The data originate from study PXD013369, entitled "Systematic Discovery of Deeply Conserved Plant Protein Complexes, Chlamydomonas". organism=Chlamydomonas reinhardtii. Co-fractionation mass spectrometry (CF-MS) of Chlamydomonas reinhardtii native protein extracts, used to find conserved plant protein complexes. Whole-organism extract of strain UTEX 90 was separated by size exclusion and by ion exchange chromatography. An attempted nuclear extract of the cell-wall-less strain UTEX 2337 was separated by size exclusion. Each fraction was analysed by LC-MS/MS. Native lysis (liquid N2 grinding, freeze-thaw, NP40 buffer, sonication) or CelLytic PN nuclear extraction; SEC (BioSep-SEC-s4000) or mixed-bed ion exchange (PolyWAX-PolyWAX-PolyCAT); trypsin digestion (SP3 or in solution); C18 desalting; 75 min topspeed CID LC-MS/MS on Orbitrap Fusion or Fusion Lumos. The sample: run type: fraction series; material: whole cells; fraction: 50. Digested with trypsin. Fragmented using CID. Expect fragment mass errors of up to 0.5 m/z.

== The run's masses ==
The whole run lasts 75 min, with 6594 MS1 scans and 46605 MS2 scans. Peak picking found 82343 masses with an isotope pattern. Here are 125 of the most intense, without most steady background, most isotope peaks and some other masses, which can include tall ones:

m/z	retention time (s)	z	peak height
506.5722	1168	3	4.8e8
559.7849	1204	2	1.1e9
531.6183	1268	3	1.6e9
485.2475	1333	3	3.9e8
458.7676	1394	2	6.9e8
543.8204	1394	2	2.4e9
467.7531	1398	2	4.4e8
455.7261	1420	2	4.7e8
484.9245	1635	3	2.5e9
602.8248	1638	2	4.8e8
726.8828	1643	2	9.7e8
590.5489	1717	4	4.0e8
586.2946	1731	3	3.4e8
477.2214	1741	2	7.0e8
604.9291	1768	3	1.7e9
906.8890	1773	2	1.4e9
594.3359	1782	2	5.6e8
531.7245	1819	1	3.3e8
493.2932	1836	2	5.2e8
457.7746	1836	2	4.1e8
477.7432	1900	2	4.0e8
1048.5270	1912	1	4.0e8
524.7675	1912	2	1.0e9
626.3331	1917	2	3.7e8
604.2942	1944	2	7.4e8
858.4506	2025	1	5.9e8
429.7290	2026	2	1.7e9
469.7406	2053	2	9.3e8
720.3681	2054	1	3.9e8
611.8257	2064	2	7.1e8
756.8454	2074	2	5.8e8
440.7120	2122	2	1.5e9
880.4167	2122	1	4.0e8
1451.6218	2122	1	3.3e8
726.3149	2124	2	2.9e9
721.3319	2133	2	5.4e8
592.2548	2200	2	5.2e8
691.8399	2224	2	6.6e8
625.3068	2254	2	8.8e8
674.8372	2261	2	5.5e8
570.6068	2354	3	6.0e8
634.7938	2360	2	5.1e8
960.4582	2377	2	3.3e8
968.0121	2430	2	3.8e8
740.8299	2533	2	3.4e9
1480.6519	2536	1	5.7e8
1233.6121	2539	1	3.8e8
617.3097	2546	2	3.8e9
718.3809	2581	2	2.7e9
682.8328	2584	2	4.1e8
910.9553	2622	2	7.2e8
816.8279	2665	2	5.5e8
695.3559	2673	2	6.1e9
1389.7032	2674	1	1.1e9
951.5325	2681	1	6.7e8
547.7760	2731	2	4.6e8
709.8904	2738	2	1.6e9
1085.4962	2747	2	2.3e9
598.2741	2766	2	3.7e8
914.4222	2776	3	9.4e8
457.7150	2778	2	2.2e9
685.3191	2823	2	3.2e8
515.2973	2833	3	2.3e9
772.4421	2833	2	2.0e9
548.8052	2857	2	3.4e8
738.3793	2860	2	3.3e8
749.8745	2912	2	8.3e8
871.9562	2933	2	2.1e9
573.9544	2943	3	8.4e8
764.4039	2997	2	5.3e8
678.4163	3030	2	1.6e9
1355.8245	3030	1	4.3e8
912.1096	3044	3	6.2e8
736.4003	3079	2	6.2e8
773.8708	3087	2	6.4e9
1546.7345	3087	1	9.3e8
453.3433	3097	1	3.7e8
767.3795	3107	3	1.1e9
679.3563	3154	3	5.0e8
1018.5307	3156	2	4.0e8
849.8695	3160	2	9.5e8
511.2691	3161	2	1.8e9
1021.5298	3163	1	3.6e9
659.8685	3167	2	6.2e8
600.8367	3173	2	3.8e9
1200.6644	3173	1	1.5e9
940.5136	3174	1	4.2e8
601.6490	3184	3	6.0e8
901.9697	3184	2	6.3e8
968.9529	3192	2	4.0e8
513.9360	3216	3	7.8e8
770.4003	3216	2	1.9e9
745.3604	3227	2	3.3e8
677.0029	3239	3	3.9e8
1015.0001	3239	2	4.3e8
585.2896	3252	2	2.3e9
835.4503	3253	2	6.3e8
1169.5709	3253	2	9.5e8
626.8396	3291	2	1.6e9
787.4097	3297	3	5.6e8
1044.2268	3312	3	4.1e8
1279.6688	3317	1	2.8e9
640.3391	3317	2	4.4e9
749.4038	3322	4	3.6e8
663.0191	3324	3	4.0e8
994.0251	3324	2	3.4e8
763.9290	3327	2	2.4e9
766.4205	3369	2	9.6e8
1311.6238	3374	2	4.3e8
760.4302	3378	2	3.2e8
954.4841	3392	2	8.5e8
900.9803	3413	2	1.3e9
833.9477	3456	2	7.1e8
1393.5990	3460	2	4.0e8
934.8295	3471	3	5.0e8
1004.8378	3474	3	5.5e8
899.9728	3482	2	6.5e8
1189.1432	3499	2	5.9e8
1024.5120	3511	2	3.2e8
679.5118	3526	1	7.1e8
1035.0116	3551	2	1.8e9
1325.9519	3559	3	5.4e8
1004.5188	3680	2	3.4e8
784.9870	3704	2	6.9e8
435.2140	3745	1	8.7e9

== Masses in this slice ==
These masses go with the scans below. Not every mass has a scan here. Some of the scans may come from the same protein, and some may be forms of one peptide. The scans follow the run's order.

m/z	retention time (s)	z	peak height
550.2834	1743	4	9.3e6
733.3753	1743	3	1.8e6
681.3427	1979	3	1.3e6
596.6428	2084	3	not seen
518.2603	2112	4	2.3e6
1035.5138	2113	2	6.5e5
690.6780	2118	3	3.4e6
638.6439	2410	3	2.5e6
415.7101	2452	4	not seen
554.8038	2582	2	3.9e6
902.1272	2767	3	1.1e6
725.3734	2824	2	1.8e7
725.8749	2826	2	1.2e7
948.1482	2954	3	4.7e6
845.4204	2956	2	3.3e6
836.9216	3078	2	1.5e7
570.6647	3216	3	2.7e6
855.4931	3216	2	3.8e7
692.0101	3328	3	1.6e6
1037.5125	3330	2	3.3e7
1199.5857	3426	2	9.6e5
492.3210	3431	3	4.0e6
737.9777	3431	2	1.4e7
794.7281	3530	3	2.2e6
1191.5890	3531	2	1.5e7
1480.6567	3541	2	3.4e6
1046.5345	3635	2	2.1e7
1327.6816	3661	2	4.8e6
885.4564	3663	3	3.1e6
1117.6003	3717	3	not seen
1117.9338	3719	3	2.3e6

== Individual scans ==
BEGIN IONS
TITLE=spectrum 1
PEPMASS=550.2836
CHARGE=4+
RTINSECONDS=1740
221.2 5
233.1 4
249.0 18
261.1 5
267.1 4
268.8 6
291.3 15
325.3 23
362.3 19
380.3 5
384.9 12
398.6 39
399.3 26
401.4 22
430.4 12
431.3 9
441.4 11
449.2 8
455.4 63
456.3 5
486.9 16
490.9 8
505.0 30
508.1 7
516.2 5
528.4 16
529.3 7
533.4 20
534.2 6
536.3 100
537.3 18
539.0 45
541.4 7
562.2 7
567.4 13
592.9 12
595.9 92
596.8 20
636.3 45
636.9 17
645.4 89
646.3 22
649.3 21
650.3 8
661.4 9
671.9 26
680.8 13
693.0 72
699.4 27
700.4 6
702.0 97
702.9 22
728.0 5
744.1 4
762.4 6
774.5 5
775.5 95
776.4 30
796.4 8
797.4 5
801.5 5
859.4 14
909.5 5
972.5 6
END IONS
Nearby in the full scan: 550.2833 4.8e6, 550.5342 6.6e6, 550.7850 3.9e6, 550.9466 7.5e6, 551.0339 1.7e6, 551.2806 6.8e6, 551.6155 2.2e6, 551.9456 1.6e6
Best candidate: RLEHIFLVGGC(cam)DGSEPQRK (99%)
From: Uncharacterized protein (CHLRE_09g391450v5, A8IZR1)
Ion assignments:
- 528.4: y4
- 801.5: y7
- 401.4: y7^2
- 539.0: y9^2
- 567.4: y10^2
- 595.9: y11^2
- 645.4: y12^2
- 702.0: y13^2
- 775.5: y14^2
- 399.3: b3
- 536.3: b4
- 268.8: b4^2
- 649.3: b5
- 325.3: b5^2
- 796.4: b6
- 398.6: b6^2
- 909.5: b7
- 455.4: b7^2
- 505.0: b8^2
- 533.4: b9^2
- 699.4: b12^2
- 728.0: b13^2
- 762.4: b14-H2O^2
- 529.3: y4+i
- 537.3: b4+i
- 650.3: b5+i
- 797.4: b6+i

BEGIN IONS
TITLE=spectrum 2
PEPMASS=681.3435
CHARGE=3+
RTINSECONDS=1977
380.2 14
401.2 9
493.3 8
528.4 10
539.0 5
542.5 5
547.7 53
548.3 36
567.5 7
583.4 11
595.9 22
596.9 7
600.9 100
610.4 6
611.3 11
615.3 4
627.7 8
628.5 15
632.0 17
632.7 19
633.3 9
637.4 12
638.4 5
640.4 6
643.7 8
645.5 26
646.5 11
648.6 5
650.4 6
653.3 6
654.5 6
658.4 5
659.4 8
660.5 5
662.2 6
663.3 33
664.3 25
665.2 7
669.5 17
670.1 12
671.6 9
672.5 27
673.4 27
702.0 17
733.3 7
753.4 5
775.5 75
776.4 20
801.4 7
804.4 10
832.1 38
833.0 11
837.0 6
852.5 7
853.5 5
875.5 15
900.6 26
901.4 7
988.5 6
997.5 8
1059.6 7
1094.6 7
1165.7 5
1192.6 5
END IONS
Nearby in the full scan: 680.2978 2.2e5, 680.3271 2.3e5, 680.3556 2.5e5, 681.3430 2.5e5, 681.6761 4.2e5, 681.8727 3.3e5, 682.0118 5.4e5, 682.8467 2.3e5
Against scan 1, this peptide measures about 156.10 Da lighter. Recurring here: scan 1's y7, y7^2, y9^2, y10^2, y11^2, y12^2, y13^2 and y14^2. Moved by the same mass: scan 1's b4 to 380.2 (b3 here), b5 to 493.3 (b4 here), b7 to 753.4 (b6 here).
Best candidate: LEHIFLVGGC(cam)DGSEPQRK (99%)
From: Uncharacterized protein (CHLRE_09g391450v5, A8IZR1)
Ion assignments:
- 528.4: y4
- 801.4: y7
- 401.2: y7^2
- 539.0: y9^2
- 567.5: y10^2
- 595.9: y11^2
- 645.5: y12^2
- 702.0: y13^2
- 775.5: y14^2
- 832.1: y15^2
- 900.6: y16^2
- 600.9: y16^3
- 380.2: b3
- 493.3: b4
- 753.4: b6
- 852.5: b7
- 632.7: b17^3
- 853.5: b7+i

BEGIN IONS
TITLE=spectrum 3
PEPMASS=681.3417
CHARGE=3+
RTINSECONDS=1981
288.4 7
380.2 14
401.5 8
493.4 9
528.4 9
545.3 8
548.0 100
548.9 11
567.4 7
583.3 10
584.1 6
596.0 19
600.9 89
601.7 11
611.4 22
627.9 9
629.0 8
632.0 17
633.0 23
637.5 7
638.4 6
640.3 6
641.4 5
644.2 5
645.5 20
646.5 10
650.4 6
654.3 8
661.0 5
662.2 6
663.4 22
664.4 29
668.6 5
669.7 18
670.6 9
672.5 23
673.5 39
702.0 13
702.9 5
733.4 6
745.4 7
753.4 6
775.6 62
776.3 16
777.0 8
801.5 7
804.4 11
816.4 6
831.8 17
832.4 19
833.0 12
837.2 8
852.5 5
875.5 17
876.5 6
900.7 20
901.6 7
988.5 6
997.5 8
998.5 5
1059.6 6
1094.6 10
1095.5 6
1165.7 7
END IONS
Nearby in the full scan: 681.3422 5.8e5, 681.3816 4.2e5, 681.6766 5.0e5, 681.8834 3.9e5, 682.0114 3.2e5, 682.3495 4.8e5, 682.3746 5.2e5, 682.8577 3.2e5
Same precursor as scan 2 and at about the same time. The peaks in common include that scan's y10^2, y11^2, y12^2, y13^2, y14^2, y15^2, y16^2 and y16^3.
Best candidate: LEHIFLVGGC(cam)DGSEPQRK (99%)
From: Uncharacterized protein (CHLRE_09g391450v5, A8IZR1)
Ion assignments:
- 528.4: y4
- 801.5: y7
- 401.5: y7^2
- 567.4: y10^2
- 596.0: y11^2
- 645.5: y12^2
- 702.0: y13^2
- 775.6: y14^2
- 832.4: y15^2
- 900.7: y16^2
- 600.9: y16^3
- 380.2: b3
- 493.4: b4
- 753.4: b6
- 852.5: b7
- 633.0: b17^3

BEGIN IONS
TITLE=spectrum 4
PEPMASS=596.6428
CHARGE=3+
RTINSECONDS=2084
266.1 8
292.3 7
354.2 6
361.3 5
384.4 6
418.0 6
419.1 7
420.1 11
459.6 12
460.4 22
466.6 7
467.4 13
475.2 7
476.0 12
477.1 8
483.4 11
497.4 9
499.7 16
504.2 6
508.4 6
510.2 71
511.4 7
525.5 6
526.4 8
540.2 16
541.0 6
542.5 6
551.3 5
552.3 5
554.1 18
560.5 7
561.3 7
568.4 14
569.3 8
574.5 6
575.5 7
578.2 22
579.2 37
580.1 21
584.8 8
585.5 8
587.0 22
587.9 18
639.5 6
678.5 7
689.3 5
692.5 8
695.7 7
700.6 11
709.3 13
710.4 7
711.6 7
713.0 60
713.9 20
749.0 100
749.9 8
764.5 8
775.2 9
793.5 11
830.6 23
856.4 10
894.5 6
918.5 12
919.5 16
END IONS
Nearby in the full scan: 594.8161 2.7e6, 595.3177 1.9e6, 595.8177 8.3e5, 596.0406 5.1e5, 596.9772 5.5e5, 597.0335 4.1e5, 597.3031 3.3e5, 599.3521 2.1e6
Best candidate: KYPHLVGHFGGAWYR (99%)
From: Uncharacterized protein (CHLRE_09g391450v5, A8IZR1)
Ion assignments:
- 709.3: y6
- 856.4: y7
- 497.4: y8^2
- 575.5: y10^2
- 700.6: y12^2
- 749.0: y13^2
- 499.7: y13^3
- 830.6: y14^2
- 554.1: y14^3
- 292.3: b2
- 639.5: b5
- 266.1: b7^3
- 540.2: b9^2
- 578.2: y4-NH3
- 361.3: a3
- 710.4: y6+i

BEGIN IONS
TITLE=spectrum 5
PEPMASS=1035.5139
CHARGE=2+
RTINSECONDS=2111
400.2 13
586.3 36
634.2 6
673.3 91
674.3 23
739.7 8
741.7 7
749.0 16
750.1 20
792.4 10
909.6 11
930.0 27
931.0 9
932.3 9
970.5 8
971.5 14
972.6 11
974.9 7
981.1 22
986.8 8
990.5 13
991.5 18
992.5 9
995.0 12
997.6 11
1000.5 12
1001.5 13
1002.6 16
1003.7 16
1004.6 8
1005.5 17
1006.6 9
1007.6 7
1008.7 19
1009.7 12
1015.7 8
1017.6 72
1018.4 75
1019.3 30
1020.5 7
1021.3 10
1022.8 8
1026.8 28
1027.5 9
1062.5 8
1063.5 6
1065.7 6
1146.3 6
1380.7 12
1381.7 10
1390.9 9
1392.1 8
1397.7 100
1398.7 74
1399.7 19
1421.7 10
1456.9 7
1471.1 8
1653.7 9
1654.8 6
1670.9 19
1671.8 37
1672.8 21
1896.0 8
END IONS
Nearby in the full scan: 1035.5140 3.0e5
Against scan 1, this peptide measures about 128.09 Da lighter. Recurring here: scan 1's b7. Moved by the same mass: scan 1's y4 to 400.2 (y3 here), y7 to 673.3 (y6 here).
Best candidate: RLEHIFLVGGC(cam)DGSEPQR (90%)
From: Uncharacterized protein (CHLRE_09g391450v5, A8IZR1)
Ion assignments:
- 400.2: y3
- 673.3: y6
- 1005.5: y9
- 1062.5: y10
- 1421.7: y13
- 1671.8: y15
- 909.6: b7
- 1008.7: b8
- 1065.7: b9
- 1397.7: b12
- 1670.9: b15
- 990.5: b8-H2O
- 991.5: b8-NH3
- 1380.7: b12-NH3
- 1653.7: b15-NH3 or y15-H2O
- 1026.8: p-H2O^2
- 674.3: y6+i
- 992.5: b8-NH3+i
- 1006.6: y9+i
- 1009.7: b8+i
- 1063.5: y10+i
- 1381.7: b12-NH3+i
- 1398.7: b12+i
- 1672.8: y15+i

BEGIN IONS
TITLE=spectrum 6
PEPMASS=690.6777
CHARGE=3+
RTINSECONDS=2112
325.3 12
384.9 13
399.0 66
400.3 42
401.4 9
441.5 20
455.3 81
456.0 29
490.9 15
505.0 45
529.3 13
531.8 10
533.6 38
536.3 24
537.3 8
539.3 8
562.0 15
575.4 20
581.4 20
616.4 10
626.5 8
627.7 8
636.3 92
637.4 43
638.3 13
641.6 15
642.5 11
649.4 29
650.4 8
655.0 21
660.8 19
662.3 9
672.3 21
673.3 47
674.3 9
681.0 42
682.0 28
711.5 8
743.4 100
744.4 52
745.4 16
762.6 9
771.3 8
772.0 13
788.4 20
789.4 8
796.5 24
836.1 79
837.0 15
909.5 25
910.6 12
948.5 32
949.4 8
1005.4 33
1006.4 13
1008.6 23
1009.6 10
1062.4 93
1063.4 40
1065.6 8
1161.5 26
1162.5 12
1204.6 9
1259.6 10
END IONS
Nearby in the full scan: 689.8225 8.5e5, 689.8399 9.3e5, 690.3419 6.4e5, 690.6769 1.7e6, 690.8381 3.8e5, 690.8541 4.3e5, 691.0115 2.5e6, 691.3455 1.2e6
The same neutral mass as scan 5, at another charge and at about the same time. Shared peaks include scan 5's b7, b8, b9, y3, y6, y9 and y10.
Best candidate: RLEHIFLVGGC(cam)DGSEPQR (99%)
From: Uncharacterized protein (CHLRE_09g391450v5, A8IZR1)
Ion assignments:
- 400.3: y3
- 529.3: y4
- 616.4: y5
- 673.3: y6
- 788.4: y7
- 1005.4: y9
- 1062.4: y10
- 531.8: y10^2
- 1161.5: y11
- 581.4: y11^2
- 711.5: y13^2
- 536.3: b4
- 649.4: b5
- 325.3: b5^2
- 796.5: b6
- 399.0: b6^2
- 909.5: b7
- 455.3: b7^2
- 1008.6: b8
- 505.0: b8^2
- 1065.6: b9
- 533.6: b9^2
- 562.0: b10^2
- 836.1: b15^2
- 762.6: b14-H2O^2
- 948.5: b17^2 or y8
- 401.4: y3+i
- 537.3: b4+i
- 650.4: b5+i
- 674.3: y6+i
- 789.4: y7+i
- 910.6: b7+i
- 1006.4: y9+i
- 1009.6: b8+i
- 1063.4: y10+i
- 1162.5: y11+i

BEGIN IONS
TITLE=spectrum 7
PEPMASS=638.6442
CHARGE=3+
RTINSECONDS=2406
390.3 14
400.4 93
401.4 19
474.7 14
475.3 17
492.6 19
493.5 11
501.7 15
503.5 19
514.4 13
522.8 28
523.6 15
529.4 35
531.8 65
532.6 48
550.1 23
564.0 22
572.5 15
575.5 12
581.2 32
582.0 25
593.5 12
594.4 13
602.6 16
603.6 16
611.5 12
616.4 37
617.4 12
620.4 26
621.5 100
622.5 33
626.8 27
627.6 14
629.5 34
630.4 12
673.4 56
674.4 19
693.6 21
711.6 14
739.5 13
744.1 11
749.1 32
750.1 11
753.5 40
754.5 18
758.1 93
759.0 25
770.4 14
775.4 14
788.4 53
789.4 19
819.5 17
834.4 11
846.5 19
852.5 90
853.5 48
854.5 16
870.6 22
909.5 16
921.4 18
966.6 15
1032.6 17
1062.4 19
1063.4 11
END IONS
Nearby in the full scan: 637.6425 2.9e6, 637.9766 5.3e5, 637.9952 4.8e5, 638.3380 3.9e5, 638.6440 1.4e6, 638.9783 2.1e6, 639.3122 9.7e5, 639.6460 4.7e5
Relative to scan 3, the neutral mass is about 128.09 Da lighter. Recurring here: that scan's b6 and b7. Shifted by that mass, divided by the ion's charge: scan 3's y4 to 400.4 (y3 here), y7 to 673.4 (y6 here), y10^2 to 503.5 (y9^2 here), y11^2 to 531.8 (y10^2 here), y12^2 to 581.2 (y11^2 here).
Best candidate: LEHIFLVGGC(cam)DGSEPQR (99%)
From: Uncharacterized protein (CHLRE_09g391450v5, A8IZR1)
Ion assignments:
- 400.4: y3
- 529.4: y4
- 616.4: y5
- 673.4: y6
- 788.4: y7
- 503.5: y9^2
- 1062.4: y10
- 531.8: y10^2
- 581.2: y11^2
- 711.6: y13^2
- 753.5: b6
- 852.5: b7
- 909.5: b8
- 966.6: b9
- 564.0: b10^2
- 621.5: b11^2
- 693.6: b13^2
- 758.1: b14^2
- 870.6: b16^2
- 770.4: y7-H2O
- 749.1: b14-H2O^2
- 401.4: y3+i
- 617.4: y5+i
- 674.4: y6+i
- 754.5: b6+i
- 789.4: y7+i
- 853.5: b7+i
- 1063.4: y10+i

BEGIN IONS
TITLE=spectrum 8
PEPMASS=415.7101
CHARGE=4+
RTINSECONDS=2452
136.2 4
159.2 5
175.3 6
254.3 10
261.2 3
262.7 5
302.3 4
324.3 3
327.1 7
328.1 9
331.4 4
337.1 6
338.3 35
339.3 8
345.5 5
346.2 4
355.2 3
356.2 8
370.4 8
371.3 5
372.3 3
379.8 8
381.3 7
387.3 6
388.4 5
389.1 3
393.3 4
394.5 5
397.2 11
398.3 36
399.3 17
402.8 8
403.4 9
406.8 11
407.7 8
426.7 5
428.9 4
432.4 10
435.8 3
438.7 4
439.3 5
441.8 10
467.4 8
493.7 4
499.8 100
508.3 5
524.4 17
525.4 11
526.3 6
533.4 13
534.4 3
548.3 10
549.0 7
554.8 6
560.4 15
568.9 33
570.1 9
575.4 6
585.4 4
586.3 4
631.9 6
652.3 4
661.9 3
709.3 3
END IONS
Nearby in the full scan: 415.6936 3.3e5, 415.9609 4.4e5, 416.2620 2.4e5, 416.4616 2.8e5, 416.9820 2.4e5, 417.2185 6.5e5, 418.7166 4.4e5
Best candidate: YPHLVGHFGGAWYR (99%)
From: Uncharacterized protein (CHLRE_09g391450v5, A8IZR1)
Ion assignments:
- 175.3: y1
- 338.3: y2
- 524.4: y3
- 499.8: y13^3
- 261.2: b2
- 398.3: b3
- 402.8: b7^2
- 533.4: b10^2
- 356.2: b10^3
- 568.9: b11^2
- 441.8: b12^3
- 159.2: immonium W

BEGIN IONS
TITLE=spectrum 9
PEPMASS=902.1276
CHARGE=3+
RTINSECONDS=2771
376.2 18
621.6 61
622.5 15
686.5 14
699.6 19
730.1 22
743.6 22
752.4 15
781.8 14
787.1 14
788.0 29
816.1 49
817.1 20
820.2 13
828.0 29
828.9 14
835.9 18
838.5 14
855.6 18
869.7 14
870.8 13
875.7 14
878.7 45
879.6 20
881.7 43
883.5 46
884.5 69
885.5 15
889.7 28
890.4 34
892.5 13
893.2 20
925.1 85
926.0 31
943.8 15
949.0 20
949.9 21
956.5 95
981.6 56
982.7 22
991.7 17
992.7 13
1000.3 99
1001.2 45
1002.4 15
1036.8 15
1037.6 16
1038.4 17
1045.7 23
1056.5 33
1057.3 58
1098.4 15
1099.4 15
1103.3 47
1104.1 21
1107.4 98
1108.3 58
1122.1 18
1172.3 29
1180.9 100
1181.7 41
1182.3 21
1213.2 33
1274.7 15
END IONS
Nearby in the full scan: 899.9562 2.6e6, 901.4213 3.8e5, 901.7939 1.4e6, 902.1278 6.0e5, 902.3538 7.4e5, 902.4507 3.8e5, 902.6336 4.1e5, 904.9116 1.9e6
Best candidate: DNIFTINETGLSGVPHIRPDANGHK selected as M+2 (65%) or DNIFTINETGLSGVPHIRPDAN(deam)GHK selected as M+1 (20%)
The 1 Da shift has two readings: isotope or deamidation.
From: Uncharacterized protein (CHLRE_09g391450v5, A8IZR1)
Ion assignments for the first candidate:
- 621.6: y11^2
- 699.6: y13^2
- 828.0: y16^2
- 878.7: y17^2
- 1000.3: y19^2
- 1056.5: y20^2
- 1107.4: y21^2
- 1180.9: y22^2
- 1181.7: b22^2

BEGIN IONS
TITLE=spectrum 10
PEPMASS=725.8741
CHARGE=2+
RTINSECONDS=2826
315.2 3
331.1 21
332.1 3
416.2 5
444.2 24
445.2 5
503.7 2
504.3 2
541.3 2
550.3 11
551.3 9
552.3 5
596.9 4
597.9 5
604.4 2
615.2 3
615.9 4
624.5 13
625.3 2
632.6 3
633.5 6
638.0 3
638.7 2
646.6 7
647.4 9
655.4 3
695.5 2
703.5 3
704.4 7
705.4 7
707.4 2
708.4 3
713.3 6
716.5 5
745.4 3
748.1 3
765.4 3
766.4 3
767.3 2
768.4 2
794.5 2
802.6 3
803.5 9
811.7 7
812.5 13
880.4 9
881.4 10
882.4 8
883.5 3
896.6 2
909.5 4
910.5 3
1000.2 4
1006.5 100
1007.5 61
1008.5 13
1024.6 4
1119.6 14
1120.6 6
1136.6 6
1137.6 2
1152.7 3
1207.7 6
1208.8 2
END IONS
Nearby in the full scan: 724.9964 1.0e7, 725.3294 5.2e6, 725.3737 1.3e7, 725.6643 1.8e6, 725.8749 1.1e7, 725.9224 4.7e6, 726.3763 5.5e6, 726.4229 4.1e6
Best candidate: AMQLPGFTAESVAK selected as M+1 (99%)
From: Uncharacterized protein (CHLRE_09g391450v5, A8IZR1)
Ion assignments:
- 604.4: y6
- 909.5: y9
- 1006.5: y10
- 1119.6: y11
- 624.5: y12^2
- 331.1: b3
- 444.2: b4
- 541.3: b5
- 745.4: b7
- 416.2: a4
- 445.2: b4+i
- 1007.5: y10+i
- 1120.6: y11+i

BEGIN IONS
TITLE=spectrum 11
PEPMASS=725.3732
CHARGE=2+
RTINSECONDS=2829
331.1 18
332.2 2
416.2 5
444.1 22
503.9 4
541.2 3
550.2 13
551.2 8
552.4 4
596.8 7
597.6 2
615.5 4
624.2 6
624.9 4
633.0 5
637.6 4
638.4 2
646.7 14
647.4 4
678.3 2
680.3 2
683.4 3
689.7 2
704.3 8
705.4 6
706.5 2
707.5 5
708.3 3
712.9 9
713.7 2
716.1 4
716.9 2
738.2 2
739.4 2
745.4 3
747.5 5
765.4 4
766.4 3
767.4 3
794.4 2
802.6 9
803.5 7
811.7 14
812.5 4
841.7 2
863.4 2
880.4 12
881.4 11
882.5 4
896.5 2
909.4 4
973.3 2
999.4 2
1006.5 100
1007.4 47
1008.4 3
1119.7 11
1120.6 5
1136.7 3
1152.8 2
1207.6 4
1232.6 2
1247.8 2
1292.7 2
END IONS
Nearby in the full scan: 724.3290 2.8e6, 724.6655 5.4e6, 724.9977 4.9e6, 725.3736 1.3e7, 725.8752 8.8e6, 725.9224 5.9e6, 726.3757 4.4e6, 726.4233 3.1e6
Best candidate: AMQLPGFTAESVAK (99%)
From: Uncharacterized protein (CHLRE_09g391450v5, A8IZR1)
Ion assignments:
- 909.4: y9
- 1006.5: y10
- 503.9: y10^2
- 1119.7: y11
- 1247.8: y12
- 331.1: b3
- 444.1: b4
- 541.2: b5
- 745.4: b7
- 1232.6: b12
- 416.2: a4
- 1007.4: y10+i
- 1120.6: y11+i

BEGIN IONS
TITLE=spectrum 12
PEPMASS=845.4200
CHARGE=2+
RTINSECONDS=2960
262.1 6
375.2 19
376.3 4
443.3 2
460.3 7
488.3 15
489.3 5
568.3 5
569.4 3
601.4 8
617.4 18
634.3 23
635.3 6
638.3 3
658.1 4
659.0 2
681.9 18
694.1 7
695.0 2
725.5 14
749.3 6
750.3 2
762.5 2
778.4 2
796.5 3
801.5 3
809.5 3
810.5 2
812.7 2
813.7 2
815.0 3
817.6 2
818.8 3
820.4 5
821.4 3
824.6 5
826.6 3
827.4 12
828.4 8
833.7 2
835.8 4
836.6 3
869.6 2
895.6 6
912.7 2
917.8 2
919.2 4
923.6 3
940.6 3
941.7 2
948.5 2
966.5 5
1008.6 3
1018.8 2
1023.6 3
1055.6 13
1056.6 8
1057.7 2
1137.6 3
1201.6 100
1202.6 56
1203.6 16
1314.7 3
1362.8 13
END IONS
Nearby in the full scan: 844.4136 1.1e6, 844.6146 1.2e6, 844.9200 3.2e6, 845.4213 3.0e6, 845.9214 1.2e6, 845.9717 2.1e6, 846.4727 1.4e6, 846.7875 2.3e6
Best candidate: FNLIPANVADPGADM(ox)K selected as M+1 (85%) or FNLIPANVADP(ox)GADMK selected as M+1 (5%)
The doubt is over which residue is modified.
From: Uncharacterized protein (CHLRE_09g391450v5, A8IZR1)
Ion assignments for the first candidate:
- 634.3: y6
- 749.3: y7
- 820.4: y8
- 1201.6: y12
- 601.4: y12^2
- 1314.7: y13
- 262.1: b2
- 375.2: b3
- 488.3: b4
- 869.6: b8
- 940.6: b9
- 1055.6: b10
- 617.4: y6-NH3
- 568.3: b5-NH3
- 638.3: b6-H2O
- 923.6: b9-NH3
- 376.3: b3+i
- 489.3: b4+i
- 635.3: y6+i
- 750.3: y7+i
- 821.4: y8+i
- 1056.6: b10+i
- 1202.6: y12+i

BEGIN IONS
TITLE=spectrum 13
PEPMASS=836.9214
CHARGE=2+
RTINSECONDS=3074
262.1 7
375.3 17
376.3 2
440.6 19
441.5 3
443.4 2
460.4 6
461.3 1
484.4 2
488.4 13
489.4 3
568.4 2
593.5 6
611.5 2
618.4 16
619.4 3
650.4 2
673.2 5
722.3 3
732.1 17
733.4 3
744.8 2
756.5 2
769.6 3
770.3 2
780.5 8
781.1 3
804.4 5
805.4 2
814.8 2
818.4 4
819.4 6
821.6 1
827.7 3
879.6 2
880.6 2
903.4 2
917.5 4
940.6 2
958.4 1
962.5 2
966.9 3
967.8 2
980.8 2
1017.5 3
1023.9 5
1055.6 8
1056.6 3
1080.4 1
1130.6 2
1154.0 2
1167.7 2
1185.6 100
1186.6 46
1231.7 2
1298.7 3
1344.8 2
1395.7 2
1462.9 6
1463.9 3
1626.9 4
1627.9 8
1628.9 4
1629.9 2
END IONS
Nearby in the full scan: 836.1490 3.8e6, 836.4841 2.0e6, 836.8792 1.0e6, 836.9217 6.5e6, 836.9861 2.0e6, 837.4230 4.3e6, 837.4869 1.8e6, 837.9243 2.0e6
Best candidate: FNLIPANVADPGADMK (99%)
From: Uncharacterized protein (CHLRE_09g391450v5, A8IZR1)
Ion assignments:
- 618.4: y6
- 733.4: y7
- 804.4: y8
- 1017.5: y10
- 1185.6: y12
- 593.5: y12^2
- 1298.7: y13
- 262.1: b2
- 375.3: b3
- 488.4: b4
- 940.6: b9
- 1055.6: b10
- 443.4: y9-H2O^2
- 568.4: b5-NH3
- 460.4: a4
- 489.4: b4+i
- 619.4: y6+i
- 805.4: y8+i
- 1056.6: b10+i
- 1186.6: y12+i

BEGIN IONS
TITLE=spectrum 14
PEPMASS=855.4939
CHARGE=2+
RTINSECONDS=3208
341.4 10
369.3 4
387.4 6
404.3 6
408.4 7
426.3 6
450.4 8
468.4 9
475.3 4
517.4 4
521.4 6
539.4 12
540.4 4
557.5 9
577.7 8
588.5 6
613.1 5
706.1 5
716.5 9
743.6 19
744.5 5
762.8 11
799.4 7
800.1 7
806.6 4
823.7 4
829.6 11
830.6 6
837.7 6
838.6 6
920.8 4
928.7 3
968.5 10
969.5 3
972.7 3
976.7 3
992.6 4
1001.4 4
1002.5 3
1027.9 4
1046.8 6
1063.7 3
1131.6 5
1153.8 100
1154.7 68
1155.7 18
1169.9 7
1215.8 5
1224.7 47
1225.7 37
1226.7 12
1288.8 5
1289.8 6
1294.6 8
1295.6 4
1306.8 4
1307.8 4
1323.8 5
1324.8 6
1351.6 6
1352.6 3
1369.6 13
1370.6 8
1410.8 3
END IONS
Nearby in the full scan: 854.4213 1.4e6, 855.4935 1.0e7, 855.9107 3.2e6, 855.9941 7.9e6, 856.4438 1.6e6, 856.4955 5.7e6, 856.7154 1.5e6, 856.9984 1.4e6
Best candidate: SVLSVAPQVIQAIQEK (99%)
From: Uncharacterized protein (CHLRE_09g391450v5, A8IZR1)
Ion assignments:
- 404.3: y3
- 517.4: y4
- 588.5: y5
- 716.5: y6
- 829.6: y7
- 928.7: y8
- 1153.8: y10
- 1224.7: y11
- 613.1: y11^2
- 1323.8: y12
- 1410.8: y13
- 706.1: y13^2
- 762.8: y14^2
- 557.5: b6
- 369.3: b4-H2O
- 468.4: b5-H2O
- 539.4: b6-H2O
- 976.7: b10-H2O
- 1288.8: b13-H2O
- 1289.8: b13-NH3
- 830.6: y7+i
- 1154.7: y10+i
- 1225.7: y11+i

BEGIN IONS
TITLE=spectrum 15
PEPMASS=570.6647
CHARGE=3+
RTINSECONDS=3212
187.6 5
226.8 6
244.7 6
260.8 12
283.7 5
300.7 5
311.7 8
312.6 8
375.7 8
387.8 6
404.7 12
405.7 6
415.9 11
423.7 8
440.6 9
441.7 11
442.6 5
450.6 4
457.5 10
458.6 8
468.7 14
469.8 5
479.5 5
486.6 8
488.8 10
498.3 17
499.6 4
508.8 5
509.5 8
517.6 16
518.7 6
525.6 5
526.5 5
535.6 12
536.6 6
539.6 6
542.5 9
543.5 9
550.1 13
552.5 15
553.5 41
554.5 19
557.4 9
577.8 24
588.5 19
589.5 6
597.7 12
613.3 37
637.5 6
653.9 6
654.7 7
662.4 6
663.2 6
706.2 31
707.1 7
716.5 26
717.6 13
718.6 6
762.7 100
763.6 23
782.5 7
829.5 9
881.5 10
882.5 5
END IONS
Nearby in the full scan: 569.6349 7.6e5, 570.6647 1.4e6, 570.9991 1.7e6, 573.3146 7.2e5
Same neutral mass as scan 14, in a different charge state and at about the same time. Recurring here: that scan's b6, y4, y5, y6, y7, y11^2, y13^2 and y14^2.
Best candidate: SVLSVAPQVIQAIQEK (99%)
From: Uncharacterized protein (CHLRE_09g391450v5, A8IZR1)
Ion assignments:
- 517.6: y4
- 588.5: y5
- 716.5: y6
- 829.5: y7
- 577.8: y10^2
- 613.3: y11^2
- 662.4: y12^2
- 706.2: y13^2
- 762.7: y14^2
- 486.6: b5
- 557.4: b6
- 881.5: b9
- 441.7: b9^2
- 597.7: b12^2
- 518.7: y4+i
- 589.5: y5+i
- 717.6: y6+i
- 882.5: b9+i

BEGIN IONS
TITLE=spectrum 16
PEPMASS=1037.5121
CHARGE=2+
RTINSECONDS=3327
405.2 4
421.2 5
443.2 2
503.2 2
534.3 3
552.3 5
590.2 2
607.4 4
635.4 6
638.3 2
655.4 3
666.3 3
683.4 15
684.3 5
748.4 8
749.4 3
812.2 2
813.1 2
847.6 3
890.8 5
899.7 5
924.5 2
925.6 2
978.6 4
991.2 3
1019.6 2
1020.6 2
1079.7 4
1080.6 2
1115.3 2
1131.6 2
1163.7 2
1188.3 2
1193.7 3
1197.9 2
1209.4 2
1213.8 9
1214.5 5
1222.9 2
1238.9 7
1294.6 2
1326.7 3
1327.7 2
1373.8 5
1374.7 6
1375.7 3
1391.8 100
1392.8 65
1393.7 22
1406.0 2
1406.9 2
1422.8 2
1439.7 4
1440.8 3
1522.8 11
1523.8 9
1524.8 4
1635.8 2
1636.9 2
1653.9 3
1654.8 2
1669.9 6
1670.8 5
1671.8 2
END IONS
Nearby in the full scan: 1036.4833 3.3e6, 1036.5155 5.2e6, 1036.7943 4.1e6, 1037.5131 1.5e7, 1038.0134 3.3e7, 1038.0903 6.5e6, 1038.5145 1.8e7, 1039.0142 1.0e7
Best candidate: LYQFMPTNTMVLTLGC(cam)GK (99%)
From: Uncharacterized protein (CHLRE_09g391450v5, A8IZR1)
Ion assignments:
- 421.2: y4
- 635.4: y6
- 748.4: y7
- 847.6: y8
- 978.6: y9
- 1193.7: y11
- 1294.6: y12
- 1391.8: y13
- 1522.8: y14
- 1669.9: y15
- 405.2: b3
- 552.3: b4
- 683.4: b5
- 1326.7: b11
- 1439.7: b12
- 1653.9: b14
- 1373.8: y13-H2O
- 1374.7: y13-NH3
- 666.3: b5-NH3
- 1422.8: b12-NH3
- 1635.8: b14-H2O
- 655.4: a5
- 684.3: b5+i
- 749.4: y7+i
- 1327.7: b11+i
- 1375.7: y13-NH3+i
- 1392.8: y13+i
- 1440.8: b12+i
- 1654.8: b14+i
- 1670.8: y15+i

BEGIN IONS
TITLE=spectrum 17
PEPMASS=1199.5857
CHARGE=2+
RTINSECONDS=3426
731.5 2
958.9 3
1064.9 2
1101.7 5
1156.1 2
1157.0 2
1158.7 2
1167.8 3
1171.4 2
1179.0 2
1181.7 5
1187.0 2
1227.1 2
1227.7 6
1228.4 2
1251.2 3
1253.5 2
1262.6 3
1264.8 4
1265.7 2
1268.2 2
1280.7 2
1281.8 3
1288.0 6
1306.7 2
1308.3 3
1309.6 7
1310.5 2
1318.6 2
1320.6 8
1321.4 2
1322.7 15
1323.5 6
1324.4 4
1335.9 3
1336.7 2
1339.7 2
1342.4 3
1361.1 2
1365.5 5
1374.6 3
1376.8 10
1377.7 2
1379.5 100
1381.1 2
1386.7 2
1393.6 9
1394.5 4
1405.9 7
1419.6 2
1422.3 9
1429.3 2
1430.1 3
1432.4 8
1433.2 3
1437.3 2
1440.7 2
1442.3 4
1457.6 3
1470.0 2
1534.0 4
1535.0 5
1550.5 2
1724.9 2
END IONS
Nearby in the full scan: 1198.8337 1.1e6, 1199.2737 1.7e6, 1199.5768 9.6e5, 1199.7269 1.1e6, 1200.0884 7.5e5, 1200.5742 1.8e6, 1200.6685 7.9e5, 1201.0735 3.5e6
Best candidate: LLDM(ox)GQC(cam)NDAYSALVVATELAK (60%)
From: Uncharacterized protein (CHLRE_09g391450v5, A8IZR1), if the peptide is right
Ion assignments:
- 731.5: y7
- 1101.7: y11
- 1264.8: y12
- 1335.9: y13
- 1724.9: y16
- 1265.7: y12+i
- 1336.7: y13+i

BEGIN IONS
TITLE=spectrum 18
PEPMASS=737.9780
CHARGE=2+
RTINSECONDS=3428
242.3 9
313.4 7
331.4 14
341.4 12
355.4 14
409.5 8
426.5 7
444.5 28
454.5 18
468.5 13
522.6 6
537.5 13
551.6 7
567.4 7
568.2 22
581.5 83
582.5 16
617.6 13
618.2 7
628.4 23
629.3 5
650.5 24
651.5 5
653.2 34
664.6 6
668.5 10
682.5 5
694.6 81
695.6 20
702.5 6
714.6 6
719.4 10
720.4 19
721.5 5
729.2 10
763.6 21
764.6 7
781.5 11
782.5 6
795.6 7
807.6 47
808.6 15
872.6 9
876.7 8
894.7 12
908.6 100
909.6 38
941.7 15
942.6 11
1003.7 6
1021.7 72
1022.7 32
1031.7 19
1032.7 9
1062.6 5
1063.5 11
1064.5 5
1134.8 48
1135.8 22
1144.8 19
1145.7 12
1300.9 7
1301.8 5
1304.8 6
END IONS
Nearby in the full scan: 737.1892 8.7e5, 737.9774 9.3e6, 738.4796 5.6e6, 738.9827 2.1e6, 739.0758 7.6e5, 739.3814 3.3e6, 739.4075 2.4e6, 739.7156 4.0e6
Best candidate: AVAVLLTLLHLGVR (99%)
From: Uncharacterized protein (CHLRE_09g391450v5, A8IZR1)
Ion assignments:
- 331.4: y3
- 444.5: y4
- 581.5: y5
- 694.6: y6
- 807.6: y7
- 908.6: y8
- 1021.7: y9
- 1134.8: y10
- 568.2: y10^2
- 617.6: y11^2
- 1304.8: y12
- 653.2: y12^2
- 702.5: y13^2
- 242.3: b3
- 454.5: b5
- 567.4: b6
- 668.5: b7
- 781.5: b8
- 894.7: b9
- 1031.7: b10
- 1144.8: b11
- 1300.9: b13
- 650.5: b7-H2O
- 763.6: b8-H2O
- 876.7: b9-H2O
- 729.2: p-H2O^2
- 582.5: y5+i
- 651.5: b7-H2O+i
- 695.6: y6+i
- 782.5: b8+i
- 808.6: y7+i
- 909.6: y8+i
- 1022.7: y9+i
- 1032.7: b10+i
- 1135.8: y10+i
- 1145.7: b11+i
- 1301.8: b13+i

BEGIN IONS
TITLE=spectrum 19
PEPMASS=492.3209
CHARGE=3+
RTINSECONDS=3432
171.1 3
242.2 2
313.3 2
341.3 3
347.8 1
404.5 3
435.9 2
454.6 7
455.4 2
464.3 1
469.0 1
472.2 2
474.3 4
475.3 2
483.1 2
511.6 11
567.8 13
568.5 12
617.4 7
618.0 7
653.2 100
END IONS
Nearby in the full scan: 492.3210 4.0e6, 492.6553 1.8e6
The same neutral mass as scan 18, at another charge and at about the same time. Shared peaks include that scan's b3, y10^2, y11^2 and y12^2.
Best candidate: AVAVLLTLLHLGVR (99%)
From: Uncharacterized protein (CHLRE_09g391450v5, A8IZR1)
Ion assignments:
- 404.5: y7^2
- 511.6: y9^2
- 567.8: y10^2
- 617.4: y11^2
- 653.2: y12^2
- 435.9: y12^3
- 171.1: b2
- 242.2: b3
- 341.3: b4

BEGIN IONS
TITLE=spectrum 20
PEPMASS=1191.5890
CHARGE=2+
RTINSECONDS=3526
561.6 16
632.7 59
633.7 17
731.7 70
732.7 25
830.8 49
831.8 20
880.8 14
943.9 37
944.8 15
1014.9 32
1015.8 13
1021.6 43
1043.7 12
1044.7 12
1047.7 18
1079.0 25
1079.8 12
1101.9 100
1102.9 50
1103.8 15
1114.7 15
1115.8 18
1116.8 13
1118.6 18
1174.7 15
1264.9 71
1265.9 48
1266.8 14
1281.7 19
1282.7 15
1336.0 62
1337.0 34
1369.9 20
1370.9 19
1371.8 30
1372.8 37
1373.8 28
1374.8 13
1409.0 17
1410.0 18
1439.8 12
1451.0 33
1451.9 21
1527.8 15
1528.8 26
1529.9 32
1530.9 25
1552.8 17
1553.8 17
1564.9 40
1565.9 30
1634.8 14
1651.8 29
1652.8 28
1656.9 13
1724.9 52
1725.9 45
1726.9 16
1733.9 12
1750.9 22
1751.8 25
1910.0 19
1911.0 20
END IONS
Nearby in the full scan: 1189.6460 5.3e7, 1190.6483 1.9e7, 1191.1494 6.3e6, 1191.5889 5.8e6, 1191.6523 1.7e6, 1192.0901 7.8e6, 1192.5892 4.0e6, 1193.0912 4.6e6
Best candidate: LLDMGQC(cam)NDAYSALVVATELAK (99%)
From: Uncharacterized protein (CHLRE_09g391450v5, A8IZR1)
Ion assignments:
- 561.6: y5
- 632.7: y6
- 731.7: y7
- 830.8: y8
- 943.9: y9
- 1014.9: y10
- 1101.9: y11
- 1264.9: y12
- 1336.0: y13
- 1451.0: y14
- 1564.9: y15
- 1724.9: y16
- 1910.0: y18
- 1079.0: y20^2
- 1047.7: b9
- 1118.6: b10
- 1281.7: b11
- 1439.8: b13
- 1552.8: b14
- 1651.8: b15
- 1750.9: b16
- 1634.8: b15-NH3
- 1733.9: b16-NH3
- 633.7: y6+i
- 732.7: y7+i
- 831.8: y8+i
- 944.8: y9+i
- 1015.8: y10+i
- 1102.9: y11+i
- 1265.9: y12+i
- 1282.7: b11+i
- 1337.0: y13+i
- 1451.9: y14+i
- 1553.8: b14+i
- 1565.9: y15+i
- 1652.8: b15+i
- 1725.9: y16+i
- 1751.8: b16+i
- 1911.0: y18+i

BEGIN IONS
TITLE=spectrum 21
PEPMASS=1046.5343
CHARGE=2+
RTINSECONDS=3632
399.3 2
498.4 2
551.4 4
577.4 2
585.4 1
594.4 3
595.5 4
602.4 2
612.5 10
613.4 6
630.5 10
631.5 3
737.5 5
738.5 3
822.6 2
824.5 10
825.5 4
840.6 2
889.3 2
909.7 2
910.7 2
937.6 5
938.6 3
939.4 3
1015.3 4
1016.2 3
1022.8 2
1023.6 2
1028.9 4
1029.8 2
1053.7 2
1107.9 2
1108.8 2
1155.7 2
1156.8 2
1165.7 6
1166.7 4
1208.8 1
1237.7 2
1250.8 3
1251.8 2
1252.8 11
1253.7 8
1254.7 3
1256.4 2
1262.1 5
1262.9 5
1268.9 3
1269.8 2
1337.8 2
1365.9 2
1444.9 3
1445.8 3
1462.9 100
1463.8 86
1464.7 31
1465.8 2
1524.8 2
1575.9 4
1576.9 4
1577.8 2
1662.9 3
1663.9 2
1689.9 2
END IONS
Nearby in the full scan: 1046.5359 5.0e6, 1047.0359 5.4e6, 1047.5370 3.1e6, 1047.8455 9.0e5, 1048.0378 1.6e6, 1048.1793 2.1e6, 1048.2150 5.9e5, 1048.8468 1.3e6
Best candidate: TDVNSLPLSLDLSWFEQK (99%)
From: Uncharacterized protein (CHLRE_09g391450v5, A8IZR1)
Ion assignments:
- 551.4: y4
- 737.5: y5
- 824.5: y6
- 937.6: y7
- 1165.7: y9
- 1252.8: y10
- 1365.9: y11
- 1462.9: y12
- 1575.9: y13
- 1662.9: y14
- 889.3: y15^2
- 630.5: b6
- 840.6: b8
- 1155.7: b11
- 1268.9: b12
- 1444.9: y12-H2O
- 612.5: b6-H2O
- 822.6: b8-H2O
- 1022.8: b10-H2O
- 1250.8: b12-H2O
- 1337.8: b13-H2O
- 631.5: b6+i
- 738.5: y5+i
- 825.5: y6+i
- 1156.8: b11+i
- 1166.7: y9+i
- 1253.7: y10+i
- 1269.8: b12+i
- 1463.8: y12+i
- 1576.9: y13+i
- 1663.9: y14+i

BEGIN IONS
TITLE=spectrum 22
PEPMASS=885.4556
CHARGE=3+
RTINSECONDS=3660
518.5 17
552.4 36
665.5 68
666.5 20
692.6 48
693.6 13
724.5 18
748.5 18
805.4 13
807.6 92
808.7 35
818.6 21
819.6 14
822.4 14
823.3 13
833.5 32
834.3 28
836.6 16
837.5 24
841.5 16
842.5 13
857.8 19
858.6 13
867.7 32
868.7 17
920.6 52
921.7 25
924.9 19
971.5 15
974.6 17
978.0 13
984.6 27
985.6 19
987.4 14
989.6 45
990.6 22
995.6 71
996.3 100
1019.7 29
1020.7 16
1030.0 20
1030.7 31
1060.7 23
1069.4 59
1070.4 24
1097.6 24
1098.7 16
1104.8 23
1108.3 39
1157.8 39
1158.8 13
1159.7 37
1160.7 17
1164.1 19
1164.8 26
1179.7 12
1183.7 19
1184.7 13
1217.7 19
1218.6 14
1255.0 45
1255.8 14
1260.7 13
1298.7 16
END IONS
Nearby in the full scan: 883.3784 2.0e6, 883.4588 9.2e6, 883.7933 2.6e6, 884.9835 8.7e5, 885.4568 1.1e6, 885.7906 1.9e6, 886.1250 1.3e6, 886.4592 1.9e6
Best candidate: IDFAAFPGAVAVTTNC(cam)VLDPLTAYK (99%)
From: Uncharacterized protein (CHLRE_09g391450v5, A8IZR1)
Ion assignments:
- 692.6: y6
- 807.6: y7
- 920.6: y8
- 1019.7: y9
- 1179.7: y10
- 748.5: y13^2
- 833.5: y15^2
- 995.6: y19^2
- 1069.4: y20^2
- 1104.8: y21^2
- 518.5: b5
- 665.5: b6
- 989.6: b10
- 1060.7: b11
- 1159.7: b12
- 818.6: b16^2
- 1030.7: b20^2
- 1255.0: b24^2
- 666.5: b6+i
- 693.6: y6+i
- 808.7: y7+i
- 921.7: y8+i
- 990.6: b10+i
- 1020.7: y9+i
- 1160.7: b12+i

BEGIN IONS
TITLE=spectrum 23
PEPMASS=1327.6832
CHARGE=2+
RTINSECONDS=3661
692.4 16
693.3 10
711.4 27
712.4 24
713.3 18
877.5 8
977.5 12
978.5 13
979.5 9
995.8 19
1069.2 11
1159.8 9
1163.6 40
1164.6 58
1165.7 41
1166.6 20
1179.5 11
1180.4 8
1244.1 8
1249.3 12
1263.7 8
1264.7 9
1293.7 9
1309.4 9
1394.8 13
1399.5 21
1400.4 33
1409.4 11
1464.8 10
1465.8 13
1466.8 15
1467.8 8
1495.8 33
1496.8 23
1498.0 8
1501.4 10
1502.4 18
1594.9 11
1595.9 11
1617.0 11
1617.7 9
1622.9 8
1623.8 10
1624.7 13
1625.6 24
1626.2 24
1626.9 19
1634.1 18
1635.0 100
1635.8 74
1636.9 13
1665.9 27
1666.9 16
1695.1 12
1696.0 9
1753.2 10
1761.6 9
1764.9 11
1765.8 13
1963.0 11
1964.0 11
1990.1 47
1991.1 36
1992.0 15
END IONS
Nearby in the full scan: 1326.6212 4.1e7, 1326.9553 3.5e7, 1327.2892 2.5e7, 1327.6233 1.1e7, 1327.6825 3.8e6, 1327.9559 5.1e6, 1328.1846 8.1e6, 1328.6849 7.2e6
The same neutral mass as scan 22, in a different charge state and at about the same time. The peaks in common include scan 22's b12, y6, y19^2 and y20^2.
Best candidate: IDFAAFPGAVAVTTNC(cam)VLDPLTAYK (90%)
From: Uncharacterized protein (CHLRE_09g391450v5, A8IZR1)
Ion assignments:
- 692.4: y6
- 1293.7: y11
- 1394.8: y12
- 1495.8: y13
- 1594.9: y14
- 1665.9: y15
- 1764.9: y16
- 1990.1: y19
- 995.8: y19^2
- 1069.2: y20^2
- 1159.8: b12
- 1963.0: b19
- 1496.8: y13+i
- 1595.9: y14+i
- 1666.9: y15+i
- 1765.8: y16+i
- 1964.0: b19+i
- 1991.1: y19+i

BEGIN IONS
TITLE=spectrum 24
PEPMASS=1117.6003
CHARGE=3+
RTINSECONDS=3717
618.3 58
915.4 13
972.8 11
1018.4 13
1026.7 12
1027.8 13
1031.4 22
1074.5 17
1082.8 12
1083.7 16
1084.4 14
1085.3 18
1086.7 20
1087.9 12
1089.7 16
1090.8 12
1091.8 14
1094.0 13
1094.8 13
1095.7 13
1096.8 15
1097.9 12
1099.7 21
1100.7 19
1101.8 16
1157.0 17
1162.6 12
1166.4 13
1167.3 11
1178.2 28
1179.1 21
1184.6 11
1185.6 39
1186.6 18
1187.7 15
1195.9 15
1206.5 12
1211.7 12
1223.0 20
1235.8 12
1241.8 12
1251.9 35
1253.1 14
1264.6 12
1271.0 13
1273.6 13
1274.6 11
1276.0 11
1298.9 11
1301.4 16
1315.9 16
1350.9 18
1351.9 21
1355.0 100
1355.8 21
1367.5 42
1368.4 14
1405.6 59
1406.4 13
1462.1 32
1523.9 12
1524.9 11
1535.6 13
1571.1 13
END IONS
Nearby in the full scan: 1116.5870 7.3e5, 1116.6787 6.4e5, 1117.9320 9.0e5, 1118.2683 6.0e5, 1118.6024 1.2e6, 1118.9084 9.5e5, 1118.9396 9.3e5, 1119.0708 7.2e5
Best candidate: LPAFLTPEAVGVLVDRFNLIPANVADPGADMK (99%)
From: Uncharacterized protein (CHLRE_09g391450v5, A8IZR1)
Ion assignments:
- 618.3: y6
- 1185.6: y12
- 972.8: y18^2
- 1157.0: y22^2
- 1206.5: y23^2
- 1241.8: y24^2
- 1355.0: y26^2
- 1405.6: y27^2
- 1462.1: y28^2
- 1535.6: y29^2
- 1571.1: y30^2
- 1083.7: b20^2
- 1367.5: b26^2
- 1186.6: y12+i

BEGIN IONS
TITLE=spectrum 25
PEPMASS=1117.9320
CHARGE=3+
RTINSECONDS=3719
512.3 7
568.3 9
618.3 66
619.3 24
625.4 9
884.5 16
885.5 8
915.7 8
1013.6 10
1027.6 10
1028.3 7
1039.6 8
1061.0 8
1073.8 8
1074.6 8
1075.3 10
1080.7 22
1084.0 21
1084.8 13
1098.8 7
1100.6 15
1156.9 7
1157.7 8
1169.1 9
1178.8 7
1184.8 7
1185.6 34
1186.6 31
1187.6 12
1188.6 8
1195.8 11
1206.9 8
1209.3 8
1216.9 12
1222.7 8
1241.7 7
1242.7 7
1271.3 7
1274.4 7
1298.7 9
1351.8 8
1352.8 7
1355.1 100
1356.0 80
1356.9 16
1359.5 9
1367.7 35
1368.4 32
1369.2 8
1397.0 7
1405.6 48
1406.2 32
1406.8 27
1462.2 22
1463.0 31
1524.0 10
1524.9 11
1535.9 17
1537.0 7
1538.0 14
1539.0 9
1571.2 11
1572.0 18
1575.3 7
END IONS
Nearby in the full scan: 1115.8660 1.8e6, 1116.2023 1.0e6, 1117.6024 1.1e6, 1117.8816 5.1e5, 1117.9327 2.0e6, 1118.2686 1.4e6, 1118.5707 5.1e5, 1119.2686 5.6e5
Against scan 24, this peptide measures about 1.00 Da heavier. The peaks in common include scan 24's y6, y12, y23^2, y26^2, y27^2, y28^2, y29^2 and y30^2.
Best candidate: LPAFLTPEAVGVLVDRFN(deam)LIPANVADPGADMK (85%)
From: Uncharacterized protein (CHLRE_09g391450v5, A8IZR1)
Ion assignments:
- 618.3: y6
- 1185.6: y12
- 1298.7: y13
- 915.7: y17^2
- 1206.9: y23^2
- 1355.1: y26^2
- 1405.6: y27^2
- 1462.2: y28^2
- 1535.9: y29^2
- 1571.2: y30^2
- 1039.6: b10
- 1195.8: b12
- 1027.6: b19^2
- 1084.0: b20^2
- 1367.7: b26^2
- 1538.0: b30^2
- 1013.6: y19-H2O^2
- 1397.0: y27-H2O^2
- 625.4: b6-H2O
- 1075.3: b20-H2O^2
- 619.3: y6+i
- 1186.6: y12+i

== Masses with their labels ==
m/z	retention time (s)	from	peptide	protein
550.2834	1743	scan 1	RLEHIFLVGGC(cam)DGSEPQRK	Uncharacterized protein (A8IZR1)
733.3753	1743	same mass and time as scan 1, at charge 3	RLEHIFLVGGC(cam)DGSEPQRK	Uncharacterized protein (A8IZR1)
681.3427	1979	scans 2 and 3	LEHIFLVGGC(cam)DGSEPQRK	Uncharacterized protein (A8IZR1)
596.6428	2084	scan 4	KYPHLVGHFGGAWYR	Uncharacterized protein (A8IZR1)
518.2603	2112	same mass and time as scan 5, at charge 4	RLEHIFLVGGC(cam)DGSEPQR	Uncharacterized protein (A8IZR1)
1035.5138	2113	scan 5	RLEHIFLVGGC(cam)DGSEPQR	Uncharacterized protein (A8IZR1)
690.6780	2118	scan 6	RLEHIFLVGGC(cam)DGSEPQR	Uncharacterized protein (A8IZR1)
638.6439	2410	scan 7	LEHIFLVGGC(cam)DGSEPQR	Uncharacterized protein (A8IZR1)
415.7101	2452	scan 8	YPHLVGHFGGAWYR	Uncharacterized protein (A8IZR1)
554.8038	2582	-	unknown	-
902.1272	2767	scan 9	DNIFTINETGLSGVPHIRPDANGHK selected as M+2 (uncertain)	Uncharacterized protein (A8IZR1)
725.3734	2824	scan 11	AMQLPGFTAESVAK	Uncharacterized protein (A8IZR1)
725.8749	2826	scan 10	AMQLPGFTAESVAK selected as M+1	Uncharacterized protein (A8IZR1)
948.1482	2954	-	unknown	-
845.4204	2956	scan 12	FNLIPANVADPGADM(ox)K selected as M+1 (site uncertain)	Uncharacterized protein (A8IZR1)
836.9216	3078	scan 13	FNLIPANVADPGADMK	Uncharacterized protein (A8IZR1)
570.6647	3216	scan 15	SVLSVAPQVIQAIQEK	Uncharacterized protein (A8IZR1)
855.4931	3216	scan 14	SVLSVAPQVIQAIQEK	Uncharacterized protein (A8IZR1)
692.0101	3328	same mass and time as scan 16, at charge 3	LYQFMPTNTMVLTLGC(cam)GK	Uncharacterized protein (A8IZR1)
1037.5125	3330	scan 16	LYQFMPTNTMVLTLGC(cam)GK	Uncharacterized protein (A8IZR1)
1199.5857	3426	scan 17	LLDM(ox)GQC(cam)NDAYSALVVATELAK (uncertain)	Uncharacterized protein (A8IZR1), if the peptide is right
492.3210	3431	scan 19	AVAVLLTLLHLGVR	Uncharacterized protein (A8IZR1)
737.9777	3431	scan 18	AVAVLLTLLHLGVR	Uncharacterized protein (A8IZR1)
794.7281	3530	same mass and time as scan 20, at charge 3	LLDMGQC(cam)NDAYSALVVATELAK	Uncharacterized protein (A8IZR1)
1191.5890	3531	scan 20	LLDMGQC(cam)NDAYSALVVATELAK	Uncharacterized protein (A8IZR1)
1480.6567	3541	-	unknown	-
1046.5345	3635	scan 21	TDVNSLPLSLDLSWFEQK	Uncharacterized protein (A8IZR1)
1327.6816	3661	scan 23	IDFAAFPGAVAVTTNC(cam)VLDPLTAYK	Uncharacterized protein (A8IZR1)
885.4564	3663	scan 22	IDFAAFPGAVAVTTNC(cam)VLDPLTAYK	Uncharacterized protein (A8IZR1)
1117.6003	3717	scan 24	LPAFLTPEAVGVLVDRFNLIPANVADPGADMK	Uncharacterized protein (A8IZR1)
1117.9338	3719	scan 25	LPAFLTPEAVGVLVDRFN(deam)LIPANVADPGADMK	Uncharacterized protein (A8IZR1)

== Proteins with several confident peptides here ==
- Scans 1, 2, 3, 4, 5, 6, 7, 8, 9, 10, 11, 12, 13, 14, 15, 16, 18, 19, 20, 21, 22, 23, 24 and 25: 16 peptides of Uncharacterized protein (CHLRE_09g391450v5, A8IZR1). These scans cover residues 365-379, 382-431, 440-453, 468-502, 507-524, 543-564, 568-599 and 607-638 of its 644 residues. Scan 17 may belong here too.